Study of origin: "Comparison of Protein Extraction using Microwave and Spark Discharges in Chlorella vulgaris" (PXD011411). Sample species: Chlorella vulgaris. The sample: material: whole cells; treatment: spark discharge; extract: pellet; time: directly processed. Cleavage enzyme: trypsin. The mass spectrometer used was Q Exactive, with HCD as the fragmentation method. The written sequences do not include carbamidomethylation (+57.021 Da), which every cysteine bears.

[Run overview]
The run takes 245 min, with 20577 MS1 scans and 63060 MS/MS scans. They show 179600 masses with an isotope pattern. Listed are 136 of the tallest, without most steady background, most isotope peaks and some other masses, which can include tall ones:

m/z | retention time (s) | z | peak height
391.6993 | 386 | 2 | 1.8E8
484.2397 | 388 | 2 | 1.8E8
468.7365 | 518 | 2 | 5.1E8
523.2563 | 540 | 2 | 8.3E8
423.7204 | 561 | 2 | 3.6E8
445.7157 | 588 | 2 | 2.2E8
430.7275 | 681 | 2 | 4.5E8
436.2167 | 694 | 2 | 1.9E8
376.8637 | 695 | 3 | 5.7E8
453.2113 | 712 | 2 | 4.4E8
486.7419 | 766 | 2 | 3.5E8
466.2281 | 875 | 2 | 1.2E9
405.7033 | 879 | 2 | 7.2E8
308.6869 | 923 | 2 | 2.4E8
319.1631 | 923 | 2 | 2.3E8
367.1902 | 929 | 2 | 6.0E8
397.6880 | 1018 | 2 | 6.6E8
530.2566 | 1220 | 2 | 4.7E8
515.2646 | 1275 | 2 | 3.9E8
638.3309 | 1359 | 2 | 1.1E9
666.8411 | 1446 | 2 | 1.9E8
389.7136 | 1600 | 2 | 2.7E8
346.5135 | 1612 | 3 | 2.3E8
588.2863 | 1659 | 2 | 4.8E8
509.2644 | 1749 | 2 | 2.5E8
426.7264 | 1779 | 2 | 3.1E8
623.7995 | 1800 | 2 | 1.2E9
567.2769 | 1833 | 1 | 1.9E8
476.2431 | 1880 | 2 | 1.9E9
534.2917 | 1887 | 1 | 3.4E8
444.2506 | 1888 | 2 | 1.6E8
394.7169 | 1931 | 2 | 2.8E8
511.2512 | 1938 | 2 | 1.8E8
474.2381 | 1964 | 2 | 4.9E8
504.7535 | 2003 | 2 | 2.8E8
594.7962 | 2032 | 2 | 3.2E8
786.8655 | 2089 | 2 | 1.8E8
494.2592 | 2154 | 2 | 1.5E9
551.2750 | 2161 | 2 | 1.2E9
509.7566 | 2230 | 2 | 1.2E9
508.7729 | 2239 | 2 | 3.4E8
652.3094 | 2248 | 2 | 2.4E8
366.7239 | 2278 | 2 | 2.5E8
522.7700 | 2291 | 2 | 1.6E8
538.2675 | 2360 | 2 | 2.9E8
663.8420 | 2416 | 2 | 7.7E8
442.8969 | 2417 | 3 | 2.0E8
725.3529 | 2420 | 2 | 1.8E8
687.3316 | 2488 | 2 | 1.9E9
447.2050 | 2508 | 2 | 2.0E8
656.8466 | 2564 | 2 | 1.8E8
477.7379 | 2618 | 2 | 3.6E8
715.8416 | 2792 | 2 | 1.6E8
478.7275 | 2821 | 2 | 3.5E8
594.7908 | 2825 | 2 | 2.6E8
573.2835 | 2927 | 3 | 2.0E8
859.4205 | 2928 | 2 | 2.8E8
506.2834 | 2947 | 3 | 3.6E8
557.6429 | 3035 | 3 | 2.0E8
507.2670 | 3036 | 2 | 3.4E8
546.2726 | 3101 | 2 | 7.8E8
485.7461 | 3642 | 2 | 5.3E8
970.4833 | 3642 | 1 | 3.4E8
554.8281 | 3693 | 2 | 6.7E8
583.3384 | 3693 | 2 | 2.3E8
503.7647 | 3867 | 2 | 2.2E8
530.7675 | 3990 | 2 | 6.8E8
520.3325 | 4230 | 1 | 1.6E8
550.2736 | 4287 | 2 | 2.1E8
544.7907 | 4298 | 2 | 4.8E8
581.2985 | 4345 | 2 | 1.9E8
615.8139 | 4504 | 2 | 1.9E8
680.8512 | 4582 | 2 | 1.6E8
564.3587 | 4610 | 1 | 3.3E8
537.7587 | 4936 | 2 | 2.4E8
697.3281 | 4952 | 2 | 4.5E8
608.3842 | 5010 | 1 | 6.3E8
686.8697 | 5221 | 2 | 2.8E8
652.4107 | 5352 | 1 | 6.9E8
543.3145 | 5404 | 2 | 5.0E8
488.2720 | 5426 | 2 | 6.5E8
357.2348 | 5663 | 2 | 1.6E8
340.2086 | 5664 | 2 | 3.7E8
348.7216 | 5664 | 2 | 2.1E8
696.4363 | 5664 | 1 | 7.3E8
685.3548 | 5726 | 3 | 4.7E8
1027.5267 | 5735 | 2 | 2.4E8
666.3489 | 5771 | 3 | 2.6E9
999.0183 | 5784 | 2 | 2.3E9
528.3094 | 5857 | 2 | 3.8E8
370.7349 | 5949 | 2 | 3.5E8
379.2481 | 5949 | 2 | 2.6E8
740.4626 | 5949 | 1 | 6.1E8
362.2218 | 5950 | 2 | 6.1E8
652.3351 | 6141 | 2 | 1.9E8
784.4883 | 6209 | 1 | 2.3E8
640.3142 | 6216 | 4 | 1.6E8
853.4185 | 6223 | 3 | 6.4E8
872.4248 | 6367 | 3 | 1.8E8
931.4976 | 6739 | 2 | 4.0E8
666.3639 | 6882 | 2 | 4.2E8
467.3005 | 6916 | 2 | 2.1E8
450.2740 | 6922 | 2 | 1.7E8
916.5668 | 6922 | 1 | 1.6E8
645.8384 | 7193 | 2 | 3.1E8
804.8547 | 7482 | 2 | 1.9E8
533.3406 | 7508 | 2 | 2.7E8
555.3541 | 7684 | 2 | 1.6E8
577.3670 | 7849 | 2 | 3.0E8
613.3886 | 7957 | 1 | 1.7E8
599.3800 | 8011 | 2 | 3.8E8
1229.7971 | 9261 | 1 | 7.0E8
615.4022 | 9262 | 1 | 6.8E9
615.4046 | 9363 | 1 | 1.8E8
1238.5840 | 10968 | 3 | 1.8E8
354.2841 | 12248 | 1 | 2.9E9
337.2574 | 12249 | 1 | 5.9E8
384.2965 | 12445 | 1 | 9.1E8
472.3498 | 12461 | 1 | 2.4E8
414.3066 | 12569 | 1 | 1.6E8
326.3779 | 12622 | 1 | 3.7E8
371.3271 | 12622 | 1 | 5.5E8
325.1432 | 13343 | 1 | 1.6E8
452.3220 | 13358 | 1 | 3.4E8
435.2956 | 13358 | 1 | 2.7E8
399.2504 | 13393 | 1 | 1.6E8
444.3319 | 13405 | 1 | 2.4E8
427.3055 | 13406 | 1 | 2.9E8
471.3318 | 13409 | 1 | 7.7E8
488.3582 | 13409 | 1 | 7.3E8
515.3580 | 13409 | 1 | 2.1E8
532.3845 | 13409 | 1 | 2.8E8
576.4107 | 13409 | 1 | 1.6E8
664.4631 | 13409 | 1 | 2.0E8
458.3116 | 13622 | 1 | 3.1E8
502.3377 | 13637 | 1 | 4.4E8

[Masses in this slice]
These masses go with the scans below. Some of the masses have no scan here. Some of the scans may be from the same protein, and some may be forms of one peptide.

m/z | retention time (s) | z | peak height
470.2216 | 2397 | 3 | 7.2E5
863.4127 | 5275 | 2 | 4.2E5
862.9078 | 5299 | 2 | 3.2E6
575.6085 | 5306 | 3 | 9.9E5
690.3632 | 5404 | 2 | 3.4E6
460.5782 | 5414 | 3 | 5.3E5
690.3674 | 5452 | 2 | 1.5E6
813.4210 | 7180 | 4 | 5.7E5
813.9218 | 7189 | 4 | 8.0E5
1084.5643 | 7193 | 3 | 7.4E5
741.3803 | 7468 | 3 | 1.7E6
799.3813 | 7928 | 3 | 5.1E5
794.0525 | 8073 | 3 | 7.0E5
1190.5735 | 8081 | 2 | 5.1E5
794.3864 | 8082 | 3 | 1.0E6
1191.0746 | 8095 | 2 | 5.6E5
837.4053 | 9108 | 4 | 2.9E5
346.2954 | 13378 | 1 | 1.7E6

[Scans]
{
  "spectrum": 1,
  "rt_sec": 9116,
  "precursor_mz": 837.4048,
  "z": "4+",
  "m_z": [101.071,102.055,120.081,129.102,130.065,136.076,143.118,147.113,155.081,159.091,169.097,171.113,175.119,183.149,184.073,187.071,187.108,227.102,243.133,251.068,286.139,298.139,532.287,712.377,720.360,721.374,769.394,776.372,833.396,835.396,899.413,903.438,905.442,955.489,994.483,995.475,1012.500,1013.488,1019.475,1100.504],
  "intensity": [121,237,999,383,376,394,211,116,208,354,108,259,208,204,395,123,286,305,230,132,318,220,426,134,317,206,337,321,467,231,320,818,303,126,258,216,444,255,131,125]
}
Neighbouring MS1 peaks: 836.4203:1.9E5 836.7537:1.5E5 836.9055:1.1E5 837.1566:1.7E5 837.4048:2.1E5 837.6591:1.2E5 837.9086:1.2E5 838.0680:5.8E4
Peptide candidates:
1. VGTPASDAAEIIELTEGPEASWTSVGPM(ox)PYPR selected as M+2 - toss-up, 60%
Protein: Galactose oxidase (D9Q98_000206, A0A9D4TYF1), if the peptide is right
Labelled peaks: 175.119 = y1 | 532.287 = y4 | 776.372 = y6 | 833.396 = y7 | 899.413 = b10 | 1012.500 = b11 | 712.377 = y6-CH4SO | 769.394 = y7-CH4SO | 994.483 = b11-H2O | 129.102 = a2 | 298.139 = int PEA | 102.055 = immonium E | 136.076 = immonium Y | 159.091 = immonium W

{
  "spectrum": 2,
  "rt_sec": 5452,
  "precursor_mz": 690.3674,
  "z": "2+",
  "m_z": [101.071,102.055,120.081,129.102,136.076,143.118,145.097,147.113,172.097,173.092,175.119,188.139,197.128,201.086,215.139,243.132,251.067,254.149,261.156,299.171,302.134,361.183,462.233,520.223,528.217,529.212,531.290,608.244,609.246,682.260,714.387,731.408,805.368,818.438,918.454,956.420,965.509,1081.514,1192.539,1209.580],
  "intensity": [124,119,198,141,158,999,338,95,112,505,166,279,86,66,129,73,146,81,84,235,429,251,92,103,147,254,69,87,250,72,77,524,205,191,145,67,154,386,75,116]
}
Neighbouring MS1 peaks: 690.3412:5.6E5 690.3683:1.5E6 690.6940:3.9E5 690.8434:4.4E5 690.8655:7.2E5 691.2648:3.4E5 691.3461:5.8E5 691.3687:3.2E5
Peptide candidates:
1. TAEIFSPPYLNK - very likely, 90%
Protein: Galactose oxidase (D9Q98_000206, A0A9D4TYF1)
Labelled peaks: 147.113 = y1 | 261.156 = y2 | 731.408 = y6 | 818.438 = y7 | 965.509 = y8 | 173.092 = b2 | 302.134 = b3 | 129.102 = y1-H2O | 714.387 = y6-NH3 | 531.290 = y9-NH3 2+ | 145.097 = a2 | 102.055 = immonium E | 120.081 = immonium F | 136.076 = immonium Y

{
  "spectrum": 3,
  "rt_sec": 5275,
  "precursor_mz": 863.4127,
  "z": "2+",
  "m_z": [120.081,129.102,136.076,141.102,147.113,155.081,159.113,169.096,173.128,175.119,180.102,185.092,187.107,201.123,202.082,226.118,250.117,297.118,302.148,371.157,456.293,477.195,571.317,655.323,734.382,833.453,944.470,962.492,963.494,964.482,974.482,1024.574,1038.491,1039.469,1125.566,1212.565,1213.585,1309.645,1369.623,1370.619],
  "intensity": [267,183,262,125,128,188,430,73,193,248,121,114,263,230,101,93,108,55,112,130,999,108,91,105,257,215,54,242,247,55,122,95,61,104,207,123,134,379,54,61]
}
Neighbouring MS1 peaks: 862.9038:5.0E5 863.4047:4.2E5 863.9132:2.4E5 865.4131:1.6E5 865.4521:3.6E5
Peptide candidates:
1. SVDNPSYEVYDPIAR selected as M+1 - near certain, 99%
Protein: Galactose oxidase (D9Q98_000206, A0A9D4TYF1)
Labelled peaks: 175.119 = y1 | 456.293 = y4 | 571.317 = y5 | 734.382 = y6 | 833.453 = y7 | 962.492 = y8 | 1125.566 = y9 | 1309.645 = y11 | 655.323 = y11 2+ | 187.107 = b2 | 169.096 = b2-H2O | 159.113 = a2 | 185.092 = int PS | 477.195 = int PSYE | 136.076 = immonium Y | 963.494 = y8 13C

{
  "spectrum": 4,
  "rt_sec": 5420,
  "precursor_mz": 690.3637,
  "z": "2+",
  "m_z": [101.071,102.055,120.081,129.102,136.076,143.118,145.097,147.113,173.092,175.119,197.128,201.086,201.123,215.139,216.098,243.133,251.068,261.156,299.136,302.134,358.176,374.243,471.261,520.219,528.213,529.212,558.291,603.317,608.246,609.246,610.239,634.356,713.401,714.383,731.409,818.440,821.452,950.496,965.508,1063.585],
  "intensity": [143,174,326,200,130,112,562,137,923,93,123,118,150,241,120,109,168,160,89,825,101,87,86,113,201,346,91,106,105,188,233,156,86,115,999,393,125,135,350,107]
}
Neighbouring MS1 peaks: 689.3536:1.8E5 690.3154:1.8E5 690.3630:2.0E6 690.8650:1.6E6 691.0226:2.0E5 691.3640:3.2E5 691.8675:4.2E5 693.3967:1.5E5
Same precursor as scan 2. The peaks in common include that scan's b2, b3, y1, y2, y6, y7 and y8.
Peptide candidates:
1. TAEIFSPPYLNK - near certain, 99%
Protein: Galactose oxidase (D9Q98_000206, A0A9D4TYF1)
Labelled peaks: 147.113 = y1 | 261.156 = y2 | 374.243 = y3 | 634.356 = y5 | 731.409 = y6 | 818.440 = y7 | 965.508 = y8 | 173.092 = b2 | 302.134 = b3 | 129.102 = y1-H2O | 714.383 = y6-NH3 | 145.097 = a2 | 201.086 = int AE | 215.139 = int EI-CO | 243.133 = int EI | 358.176 = int PPY | 471.261 = int PPYL | 102.055 = immonium E | 120.081 = immonium F | 136.076 = immonium Y

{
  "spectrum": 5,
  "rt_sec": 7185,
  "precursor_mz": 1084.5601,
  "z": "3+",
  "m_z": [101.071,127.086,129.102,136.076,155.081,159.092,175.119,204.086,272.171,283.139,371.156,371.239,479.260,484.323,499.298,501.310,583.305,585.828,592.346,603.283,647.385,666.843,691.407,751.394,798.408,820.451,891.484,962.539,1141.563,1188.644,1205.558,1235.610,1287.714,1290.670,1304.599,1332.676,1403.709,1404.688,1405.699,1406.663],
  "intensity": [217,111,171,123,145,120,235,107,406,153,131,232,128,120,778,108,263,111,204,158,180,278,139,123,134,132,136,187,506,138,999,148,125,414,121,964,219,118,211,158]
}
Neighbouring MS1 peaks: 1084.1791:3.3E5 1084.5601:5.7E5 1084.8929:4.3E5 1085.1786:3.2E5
Peptide candidates:
1. GPQPVIVEAPTVVTAGTEVTVPYM(ox)SPDPVQR selected as M+1 - very likely, 90%
Protein: Galactose oxidase (D9Q98_000206, A0A9D4TYF1)
Labelled peaks: 175.119 = y1 | 499.298 = y4 | 798.408 = y7 | 1205.558 = y10 | 603.283 = y10 2+ | 155.081 = b2 | 283.139 = b3 | 479.260 = b5 | 592.346 = b6 | 691.407 = b7 | 820.451 = b8 | 891.484 = b9 | 1188.644 = b12 | 1287.714 = b13 | 1141.563 = y10-CH4SO | 127.086 = a2 | 101.071 = immonium Q | 136.076 = immonium Y

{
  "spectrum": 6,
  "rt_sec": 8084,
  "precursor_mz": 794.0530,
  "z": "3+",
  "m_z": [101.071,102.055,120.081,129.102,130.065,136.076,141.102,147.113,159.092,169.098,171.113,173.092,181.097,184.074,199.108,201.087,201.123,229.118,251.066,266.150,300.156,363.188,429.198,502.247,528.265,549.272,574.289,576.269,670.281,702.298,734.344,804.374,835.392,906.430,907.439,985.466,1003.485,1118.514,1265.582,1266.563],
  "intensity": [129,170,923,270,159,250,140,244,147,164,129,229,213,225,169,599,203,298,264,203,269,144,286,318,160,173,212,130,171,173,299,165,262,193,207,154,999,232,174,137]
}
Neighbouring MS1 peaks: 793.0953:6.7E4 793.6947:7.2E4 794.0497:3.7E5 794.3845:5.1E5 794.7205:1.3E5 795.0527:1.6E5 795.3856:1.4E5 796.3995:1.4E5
Peptide candidates:
1. AEVEVFEPTIFDPATGQWSEK - near certain, 99%
Protein: Galactose oxidase (D9Q98_000206, A0A9D4TYF1)
Labelled peaks: 147.113 = y1 | 363.188 = y3 | 549.272 = y4 | 734.344 = y6 | 835.392 = y7 | 906.430 = y8 | 1003.485 = y9 | 502.247 = y9 2+ | 1118.514 = y10 | 1265.582 = y11 | 201.087 = b2 | 300.156 = b3 | 429.198 = b4 | 528.265 = b5 | 804.374 = b7 | 129.102 = y1-H2O | 985.466 = y9-H2O | 173.092 = a2 | 141.102 = int PA-CO | 169.098 = int PA | 171.113 = int PT-CO | 181.097 = int PT-H2O | 199.108 = int PT | 201.123 = int EV-CO | 229.118 = int EV | 574.289 = int PTIFD | 101.071 = immonium Q | 102.055 = immonium E | 120.081 = immonium F | 159.092 = immonium W | 907.439 = y8 13C

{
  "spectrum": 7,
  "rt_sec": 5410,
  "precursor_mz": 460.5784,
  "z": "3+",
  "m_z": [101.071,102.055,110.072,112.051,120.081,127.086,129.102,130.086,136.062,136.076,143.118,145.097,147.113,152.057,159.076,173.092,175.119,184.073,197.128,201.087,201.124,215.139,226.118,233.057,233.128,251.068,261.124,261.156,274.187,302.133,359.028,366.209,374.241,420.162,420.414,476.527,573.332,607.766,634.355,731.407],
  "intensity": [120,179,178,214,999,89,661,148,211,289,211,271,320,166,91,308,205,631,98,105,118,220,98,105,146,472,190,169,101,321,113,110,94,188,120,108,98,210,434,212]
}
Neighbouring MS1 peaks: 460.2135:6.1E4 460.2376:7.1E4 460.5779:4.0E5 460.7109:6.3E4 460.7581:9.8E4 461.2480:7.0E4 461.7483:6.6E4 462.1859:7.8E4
The same neutral mass as scan 4, in a different charge state and at about the same time. The peaks in common include that scan's b2, b3, y1, y2, y3, y5 and y6.
Peptide candidates:
1. TAEIFSPPYLNK - near certain, 99%
Protein: Galactose oxidase (D9Q98_000206, A0A9D4TYF1)
Labelled peaks: 147.113 = y1 | 261.156 = y2 | 374.241 = y3 | 634.355 = y5 | 731.407 = y6 | 366.209 = y6 2+ | 173.092 = b2 | 302.133 = b3 | 129.102 = y1-H2O | 130.086 = y1-NH3 | 145.097 = a2 | 201.087 = int AE | 233.128 = int PY-CO | 261.124 = int PY | 102.055 = immonium E | 120.081 = immonium F | 136.076 = immonium Y

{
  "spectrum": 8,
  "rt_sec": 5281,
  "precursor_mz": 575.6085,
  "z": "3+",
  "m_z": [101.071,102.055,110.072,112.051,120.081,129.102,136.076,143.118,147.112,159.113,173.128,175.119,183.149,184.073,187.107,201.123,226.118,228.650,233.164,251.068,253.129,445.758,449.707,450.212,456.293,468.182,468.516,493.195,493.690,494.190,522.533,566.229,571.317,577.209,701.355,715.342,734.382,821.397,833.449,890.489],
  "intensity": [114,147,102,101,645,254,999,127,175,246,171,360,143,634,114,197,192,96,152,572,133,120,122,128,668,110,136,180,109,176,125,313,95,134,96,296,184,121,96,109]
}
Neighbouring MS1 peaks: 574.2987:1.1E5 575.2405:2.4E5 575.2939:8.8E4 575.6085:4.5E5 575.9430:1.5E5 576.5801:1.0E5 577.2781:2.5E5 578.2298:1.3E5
Peptide candidates:
1. SVDNPSYEVYDPIAR - very likely, 90%
Protein: Galactose oxidase (D9Q98_000206, A0A9D4TYF1)
Labelled peaks: 175.119 = y1 | 456.293 = y4 | 228.650 = y4 2+ | 571.317 = y5 | 734.382 = y6 | 833.449 = y7 | 187.107 = b2 | 159.113 = a2 | 102.055 = immonium E | 136.076 = immonium Y

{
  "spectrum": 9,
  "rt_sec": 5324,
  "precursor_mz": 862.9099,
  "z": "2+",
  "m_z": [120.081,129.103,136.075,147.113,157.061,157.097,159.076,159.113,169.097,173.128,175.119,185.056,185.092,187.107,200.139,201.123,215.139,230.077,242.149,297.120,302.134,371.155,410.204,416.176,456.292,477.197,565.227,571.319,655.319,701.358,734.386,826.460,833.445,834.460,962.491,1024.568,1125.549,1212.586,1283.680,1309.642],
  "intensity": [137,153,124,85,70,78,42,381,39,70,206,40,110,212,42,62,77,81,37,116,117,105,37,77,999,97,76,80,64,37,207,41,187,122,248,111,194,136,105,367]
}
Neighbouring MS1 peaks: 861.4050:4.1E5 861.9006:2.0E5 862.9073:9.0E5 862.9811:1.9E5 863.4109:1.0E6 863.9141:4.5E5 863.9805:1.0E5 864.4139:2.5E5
The same neutral mass as scan 8, at another charge. The peaks in common include that scan's b2, y1, y4, y5, y6 and y7.
Peptide candidates:
1. SVDNPSYEVYDPIAR - near certain, 99%
Protein: Galactose oxidase (D9Q98_000206, A0A9D4TYF1)
Labelled peaks: 175.119 = y1 | 456.292 = y4 | 571.319 = y5 | 734.386 = y6 | 833.445 = y7 | 962.491 = y8 | 1125.549 = y9 | 1212.586 = y10 | 1309.642 = y11 | 655.319 = y11 2+ | 187.107 = b2 | 302.134 = b3 | 416.176 = b4 | 169.097 = b2-H2O | 159.113 = a2 | 157.097 = int PS-CO | 185.092 = int PS | 230.077 = int DN | 477.197 = int PSYE | 136.075 = immonium Y

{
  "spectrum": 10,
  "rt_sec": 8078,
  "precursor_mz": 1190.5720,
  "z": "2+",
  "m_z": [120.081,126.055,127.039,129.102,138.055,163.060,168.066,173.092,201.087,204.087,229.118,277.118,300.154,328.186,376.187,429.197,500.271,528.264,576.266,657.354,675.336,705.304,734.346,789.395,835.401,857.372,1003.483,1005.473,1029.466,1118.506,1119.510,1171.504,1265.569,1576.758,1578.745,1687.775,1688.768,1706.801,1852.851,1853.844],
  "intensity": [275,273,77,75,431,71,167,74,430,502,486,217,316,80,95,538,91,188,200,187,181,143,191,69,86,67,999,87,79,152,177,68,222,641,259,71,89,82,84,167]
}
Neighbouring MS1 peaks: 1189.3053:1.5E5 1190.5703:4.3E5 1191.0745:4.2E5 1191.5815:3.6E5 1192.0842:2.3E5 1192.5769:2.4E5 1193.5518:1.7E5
The same neutral mass as scan 6, in a different charge state and at about the same time. Shared peaks include scan 6's b3, b4, b5, y6, y7, y9, y10 and y11.
Peptide candidates:
1. AEVEVFEPTIFDPATGQWSEK - near certain, 99%
Protein: Galactose oxidase (D9Q98_000206, A0A9D4TYF1)
Labelled peaks: 734.346 = y6 | 835.401 = y7 | 1003.483 = y9 | 1118.506 = y10 | 1265.569 = y11 | 1576.758 = y14 | 1852.851 = y16 | 201.087 = b2 | 300.154 = b3 | 429.197 = b4 | 528.264 = b5 | 675.336 = b6 | 129.102 = y1-H2O | 1687.775 = y15-H2O | 1688.768 = y15-NH3 | 173.092 = a2 | 500.271 = a5 | 229.118 = int EV | 277.118 = int FE | 328.186 = int VEV | 376.187 = int EVF | 120.081 = immonium F | 1119.510 = y10 13C | 1853.844 = y16 13C

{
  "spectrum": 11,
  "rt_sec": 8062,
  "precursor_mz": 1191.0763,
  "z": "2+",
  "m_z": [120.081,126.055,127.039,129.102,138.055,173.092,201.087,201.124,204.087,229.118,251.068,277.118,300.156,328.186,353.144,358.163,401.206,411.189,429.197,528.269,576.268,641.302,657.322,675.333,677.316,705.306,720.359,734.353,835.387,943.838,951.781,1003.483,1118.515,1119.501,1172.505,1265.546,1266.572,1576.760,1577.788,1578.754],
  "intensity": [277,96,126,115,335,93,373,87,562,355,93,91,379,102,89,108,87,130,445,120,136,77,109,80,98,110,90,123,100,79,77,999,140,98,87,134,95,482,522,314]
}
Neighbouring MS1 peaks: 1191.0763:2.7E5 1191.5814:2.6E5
Peptide candidates:
1. AEVEVFEPTIFDPATGQWSEK selected as M+1 - near certain, 99%
Protein: Galactose oxidase (D9Q98_000206, A0A9D4TYF1)
Labelled peaks: 677.316 = y5 | 734.353 = y6 | 835.387 = y7 | 1003.483 = y9 | 1118.515 = y10 | 1576.760 = y14 | 201.087 = b2 | 300.156 = b3 | 429.197 = b4 | 528.269 = b5 | 675.333 = b6 | 129.102 = y1-H2O | 411.189 = b4-H2O | 657.322 = b6-H2O | 173.092 = a2 | 201.124 = int EV-CO | 229.118 = int EV | 277.118 = int FE | 328.186 = int VEV | 358.163 = int EVE | 641.302 = int PATGQW | 120.081 = immonium F

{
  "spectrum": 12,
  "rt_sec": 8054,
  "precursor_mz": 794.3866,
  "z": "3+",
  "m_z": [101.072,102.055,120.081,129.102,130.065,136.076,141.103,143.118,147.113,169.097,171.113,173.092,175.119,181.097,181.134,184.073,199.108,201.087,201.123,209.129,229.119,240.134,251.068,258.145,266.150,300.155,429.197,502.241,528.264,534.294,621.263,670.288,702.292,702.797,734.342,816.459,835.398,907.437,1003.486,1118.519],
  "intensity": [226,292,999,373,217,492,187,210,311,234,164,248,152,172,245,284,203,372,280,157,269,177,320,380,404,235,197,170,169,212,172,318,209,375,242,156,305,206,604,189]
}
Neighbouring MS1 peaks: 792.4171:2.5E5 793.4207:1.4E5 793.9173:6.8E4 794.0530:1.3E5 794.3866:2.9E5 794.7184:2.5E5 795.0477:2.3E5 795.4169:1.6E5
Peptide candidates:
1. AEVEVFEPTIFDPATGQWSEK selected as M+1 - very likely, 90%
Protein: Galactose oxidase (D9Q98_000206, A0A9D4TYF1)
Labelled peaks: 147.113 = y1 | 734.342 = y6 | 835.398 = y7 | 1003.486 = y9 | 502.241 = y9 2+ | 1118.519 = y10 | 201.087 = b2 | 300.155 = b3 | 429.197 = b4 | 528.264 = b5 | 129.102 = y1-H2O | 258.145 = y2-H2O | 173.092 = a2 | 101.072 = immonium Q | 102.055 = immonium E | 120.081 = immonium F

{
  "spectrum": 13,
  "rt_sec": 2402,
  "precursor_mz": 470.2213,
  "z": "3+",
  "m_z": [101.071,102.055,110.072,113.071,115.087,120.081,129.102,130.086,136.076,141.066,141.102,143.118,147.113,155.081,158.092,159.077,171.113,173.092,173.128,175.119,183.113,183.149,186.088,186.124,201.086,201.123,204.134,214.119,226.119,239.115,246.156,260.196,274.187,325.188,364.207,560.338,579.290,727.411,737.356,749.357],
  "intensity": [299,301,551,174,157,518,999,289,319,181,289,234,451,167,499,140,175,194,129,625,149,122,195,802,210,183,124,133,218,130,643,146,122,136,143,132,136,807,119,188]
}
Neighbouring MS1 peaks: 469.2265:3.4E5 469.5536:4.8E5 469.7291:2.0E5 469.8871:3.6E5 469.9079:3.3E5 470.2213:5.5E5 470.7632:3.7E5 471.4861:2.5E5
Peptide candidates:
1. NAAVTHSM(ox)AFDAR selected as M+2 - toss-up, 40%
Protein: Galactose oxidase (D9Q98_000206, A0A9D4TYF1), if the peptide is right
Labelled peaks: 175.119 = y1 | 246.156 = y2 | 579.290 = y5 | 186.088 = b2 | 749.357 = y7-CH4SO | 239.115 = b3-H2O | 158.092 = a2 | 110.072 = immonium H | 120.081 = immonium F

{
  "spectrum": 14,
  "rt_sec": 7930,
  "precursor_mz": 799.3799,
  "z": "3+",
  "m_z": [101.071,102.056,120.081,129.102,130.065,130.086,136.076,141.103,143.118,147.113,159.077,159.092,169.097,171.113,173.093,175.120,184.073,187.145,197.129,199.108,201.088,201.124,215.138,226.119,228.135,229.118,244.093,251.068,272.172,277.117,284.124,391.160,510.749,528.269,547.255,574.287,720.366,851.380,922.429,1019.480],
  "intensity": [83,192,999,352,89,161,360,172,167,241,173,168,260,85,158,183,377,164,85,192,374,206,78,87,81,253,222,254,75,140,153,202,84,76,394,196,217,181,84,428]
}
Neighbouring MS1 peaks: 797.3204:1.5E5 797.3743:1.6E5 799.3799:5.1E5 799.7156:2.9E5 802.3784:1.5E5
Peptide candidates:
1. AEVEVFEPTIFDPATGQW(ox)SEK - long shot, 35%
Protein: Galactose oxidase (D9Q98_000206, A0A9D4TYF1), if the peptide is right
Labelled peaks: 147.113 = y1 | 922.429 = y8 | 1019.480 = y9 | 201.088 = b2 | 528.269 = b5 | 129.102 = y1-H2O | 130.086 = y1-NH3 | 547.255 = y4-H2O | 173.093 = a2 | 284.124 = int DPA | 574.287 = int PTIFD | 101.071 = immonium Q | 102.056 = immonium E | 120.081 = immonium F | 159.092 = immonium W

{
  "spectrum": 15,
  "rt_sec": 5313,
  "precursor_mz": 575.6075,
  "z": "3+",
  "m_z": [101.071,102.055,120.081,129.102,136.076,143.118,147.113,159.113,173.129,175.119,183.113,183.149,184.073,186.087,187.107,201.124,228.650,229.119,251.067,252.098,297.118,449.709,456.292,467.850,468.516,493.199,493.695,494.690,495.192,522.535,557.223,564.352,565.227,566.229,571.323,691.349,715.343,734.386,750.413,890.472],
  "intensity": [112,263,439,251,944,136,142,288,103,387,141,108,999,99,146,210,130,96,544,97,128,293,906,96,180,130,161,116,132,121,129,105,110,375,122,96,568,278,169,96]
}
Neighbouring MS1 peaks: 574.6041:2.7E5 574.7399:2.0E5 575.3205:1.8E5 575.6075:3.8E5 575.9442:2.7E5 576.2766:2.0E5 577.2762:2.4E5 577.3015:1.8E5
Same precursor as scan 8. The peaks in common include scan 8's b2, y1, y4, y4 2+, y5 and y6.
Peptide candidates:
1. SVDNPSYEVYDPIAR - very likely, 90%
Protein: Galactose oxidase (D9Q98_000206, A0A9D4TYF1)
Labelled peaks: 175.119 = y1 | 456.292 = y4 | 228.650 = y4 2+ | 571.323 = y5 | 734.386 = y6 | 187.107 = b2 | 159.113 = a2 | 102.055 = immonium E | 136.076 = immonium Y

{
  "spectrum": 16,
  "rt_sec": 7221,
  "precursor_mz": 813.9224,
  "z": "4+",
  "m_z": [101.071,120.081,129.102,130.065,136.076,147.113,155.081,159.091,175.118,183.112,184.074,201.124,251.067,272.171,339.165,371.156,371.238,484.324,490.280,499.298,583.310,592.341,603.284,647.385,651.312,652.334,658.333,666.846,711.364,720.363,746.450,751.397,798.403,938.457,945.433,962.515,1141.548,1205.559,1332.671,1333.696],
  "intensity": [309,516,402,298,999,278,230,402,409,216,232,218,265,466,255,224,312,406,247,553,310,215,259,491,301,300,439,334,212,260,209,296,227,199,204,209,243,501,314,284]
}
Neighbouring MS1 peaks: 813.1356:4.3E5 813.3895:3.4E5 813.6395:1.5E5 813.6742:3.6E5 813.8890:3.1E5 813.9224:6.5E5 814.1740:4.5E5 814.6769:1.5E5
Peptide candidates:
1. GPQPVIVEAPTVVTAGTEVTVPYM(ox)SPDPVQR selected as M+2 - toss-up, 60%
Protein: Galactose oxidase (D9Q98_000206, A0A9D4TYF1), if the peptide is right
Labelled peaks: 175.118 = y1 | 499.298 = y4 | 798.403 = y7 | 945.433 = y8 | 1205.559 = y10 | 603.284 = y10 2+ | 155.081 = b2 | 592.341 = b6 | 101.071 = immonium Q | 136.076 = immonium Y

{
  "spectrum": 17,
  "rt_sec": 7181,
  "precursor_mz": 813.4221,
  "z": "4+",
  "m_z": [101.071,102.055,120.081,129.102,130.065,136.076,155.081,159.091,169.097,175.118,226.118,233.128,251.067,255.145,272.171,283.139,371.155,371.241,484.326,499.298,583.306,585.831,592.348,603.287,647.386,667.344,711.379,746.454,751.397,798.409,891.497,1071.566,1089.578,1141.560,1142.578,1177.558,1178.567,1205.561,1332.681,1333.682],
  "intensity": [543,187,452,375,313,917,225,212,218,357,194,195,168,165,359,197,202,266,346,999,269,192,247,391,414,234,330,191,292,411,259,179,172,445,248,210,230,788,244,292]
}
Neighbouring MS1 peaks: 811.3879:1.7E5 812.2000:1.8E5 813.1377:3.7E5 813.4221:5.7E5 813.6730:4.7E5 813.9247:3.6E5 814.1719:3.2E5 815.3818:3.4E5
Peptide candidates:
1. GPQPVIVEAPTVVTAGTEVTVPYM(ox)SPDPVQR - very likely, 90%
Protein: Galactose oxidase (D9Q98_000206, A0A9D4TYF1)
Labelled peaks: 175.118 = y1 | 499.298 = y4 | 711.379 = y6 | 798.409 = y7 | 1205.561 = y10 | 603.287 = y10 2+ | 155.081 = b2 | 283.139 = b3 | 592.348 = b6 | 891.497 = b9 | 1089.578 = b11 | 1141.560 = y10-CH4SO | 255.145 = a3 | 169.097 = int AP | 226.118 = int PQ | 101.071 = immonium Q | 102.055 = immonium E | 136.076 = immonium Y

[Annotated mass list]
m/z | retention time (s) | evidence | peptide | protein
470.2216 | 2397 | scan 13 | NAAVTHSM(ox)AFDAR selected as M+2 (only a guess) | Galactose oxidase (A0A9D4TYF1), if the peptide is right
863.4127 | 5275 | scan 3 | SVDNPSYEVYDPIAR selected as M+1 | Galactose oxidase (A0A9D4TYF1)
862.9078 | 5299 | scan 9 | SVDNPSYEVYDPIAR | Galactose oxidase (A0A9D4TYF1)
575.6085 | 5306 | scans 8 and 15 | SVDNPSYEVYDPIAR | Galactose oxidase (A0A9D4TYF1)
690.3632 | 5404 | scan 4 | TAEIFSPPYLNK | Galactose oxidase (A0A9D4TYF1)
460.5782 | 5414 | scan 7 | TAEIFSPPYLNK | Galactose oxidase (A0A9D4TYF1)
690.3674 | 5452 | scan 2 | TAEIFSPPYLNK | Galactose oxidase (A0A9D4TYF1)
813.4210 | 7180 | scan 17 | GPQPVIVEAPTVVTAGTEVTVPYM(ox)SPDPVQR | Galactose oxidase (A0A9D4TYF1)
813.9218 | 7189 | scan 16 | GPQPVIVEAPTVVTAGTEVTVPYM(ox)SPDPVQR selected as M+2 (uncertain) | Galactose oxidase (A0A9D4TYF1), if the peptide is right
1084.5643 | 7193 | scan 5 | GPQPVIVEAPTVVTAGTEVTVPYM(ox)SPDPVQR selected as M+1 | Galactose oxidase (A0A9D4TYF1)
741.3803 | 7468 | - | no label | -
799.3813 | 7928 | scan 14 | AEVEVFEPTIFDPATGQW(ox)SEK (only a guess) | Galactose oxidase (A0A9D4TYF1), if the peptide is right
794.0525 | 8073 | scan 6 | AEVEVFEPTIFDPATGQWSEK | Galactose oxidase (A0A9D4TYF1)
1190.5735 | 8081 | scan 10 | AEVEVFEPTIFDPATGQWSEK | Galactose oxidase (A0A9D4TYF1)
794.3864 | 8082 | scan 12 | AEVEVFEPTIFDPATGQWSEK selected as M+1 | Galactose oxidase (A0A9D4TYF1)
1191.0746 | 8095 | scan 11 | AEVEVFEPTIFDPATGQWSEK selected as M+1 | Galactose oxidase (A0A9D4TYF1)
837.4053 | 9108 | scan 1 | VGTPASDAAEIIELTEGPEASWTSVGPM(ox)PYPR selected as M+2 (uncertain) | Galactose oxidase (A0A9D4TYF1), if the peptide is right
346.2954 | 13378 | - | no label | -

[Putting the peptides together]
- Scans 2, 3, 4, 5, 6, 7, 8, 9, 10, 11, 12, 15 and 17: 4 peptides of Galactose oxidase (D9Q98_000206, A0A9D4TYF1). These scans cover residues 214-228, 410-430 and 466-508 of its 576 residues. Scans 1, 13, 14 and 16 may belong here too.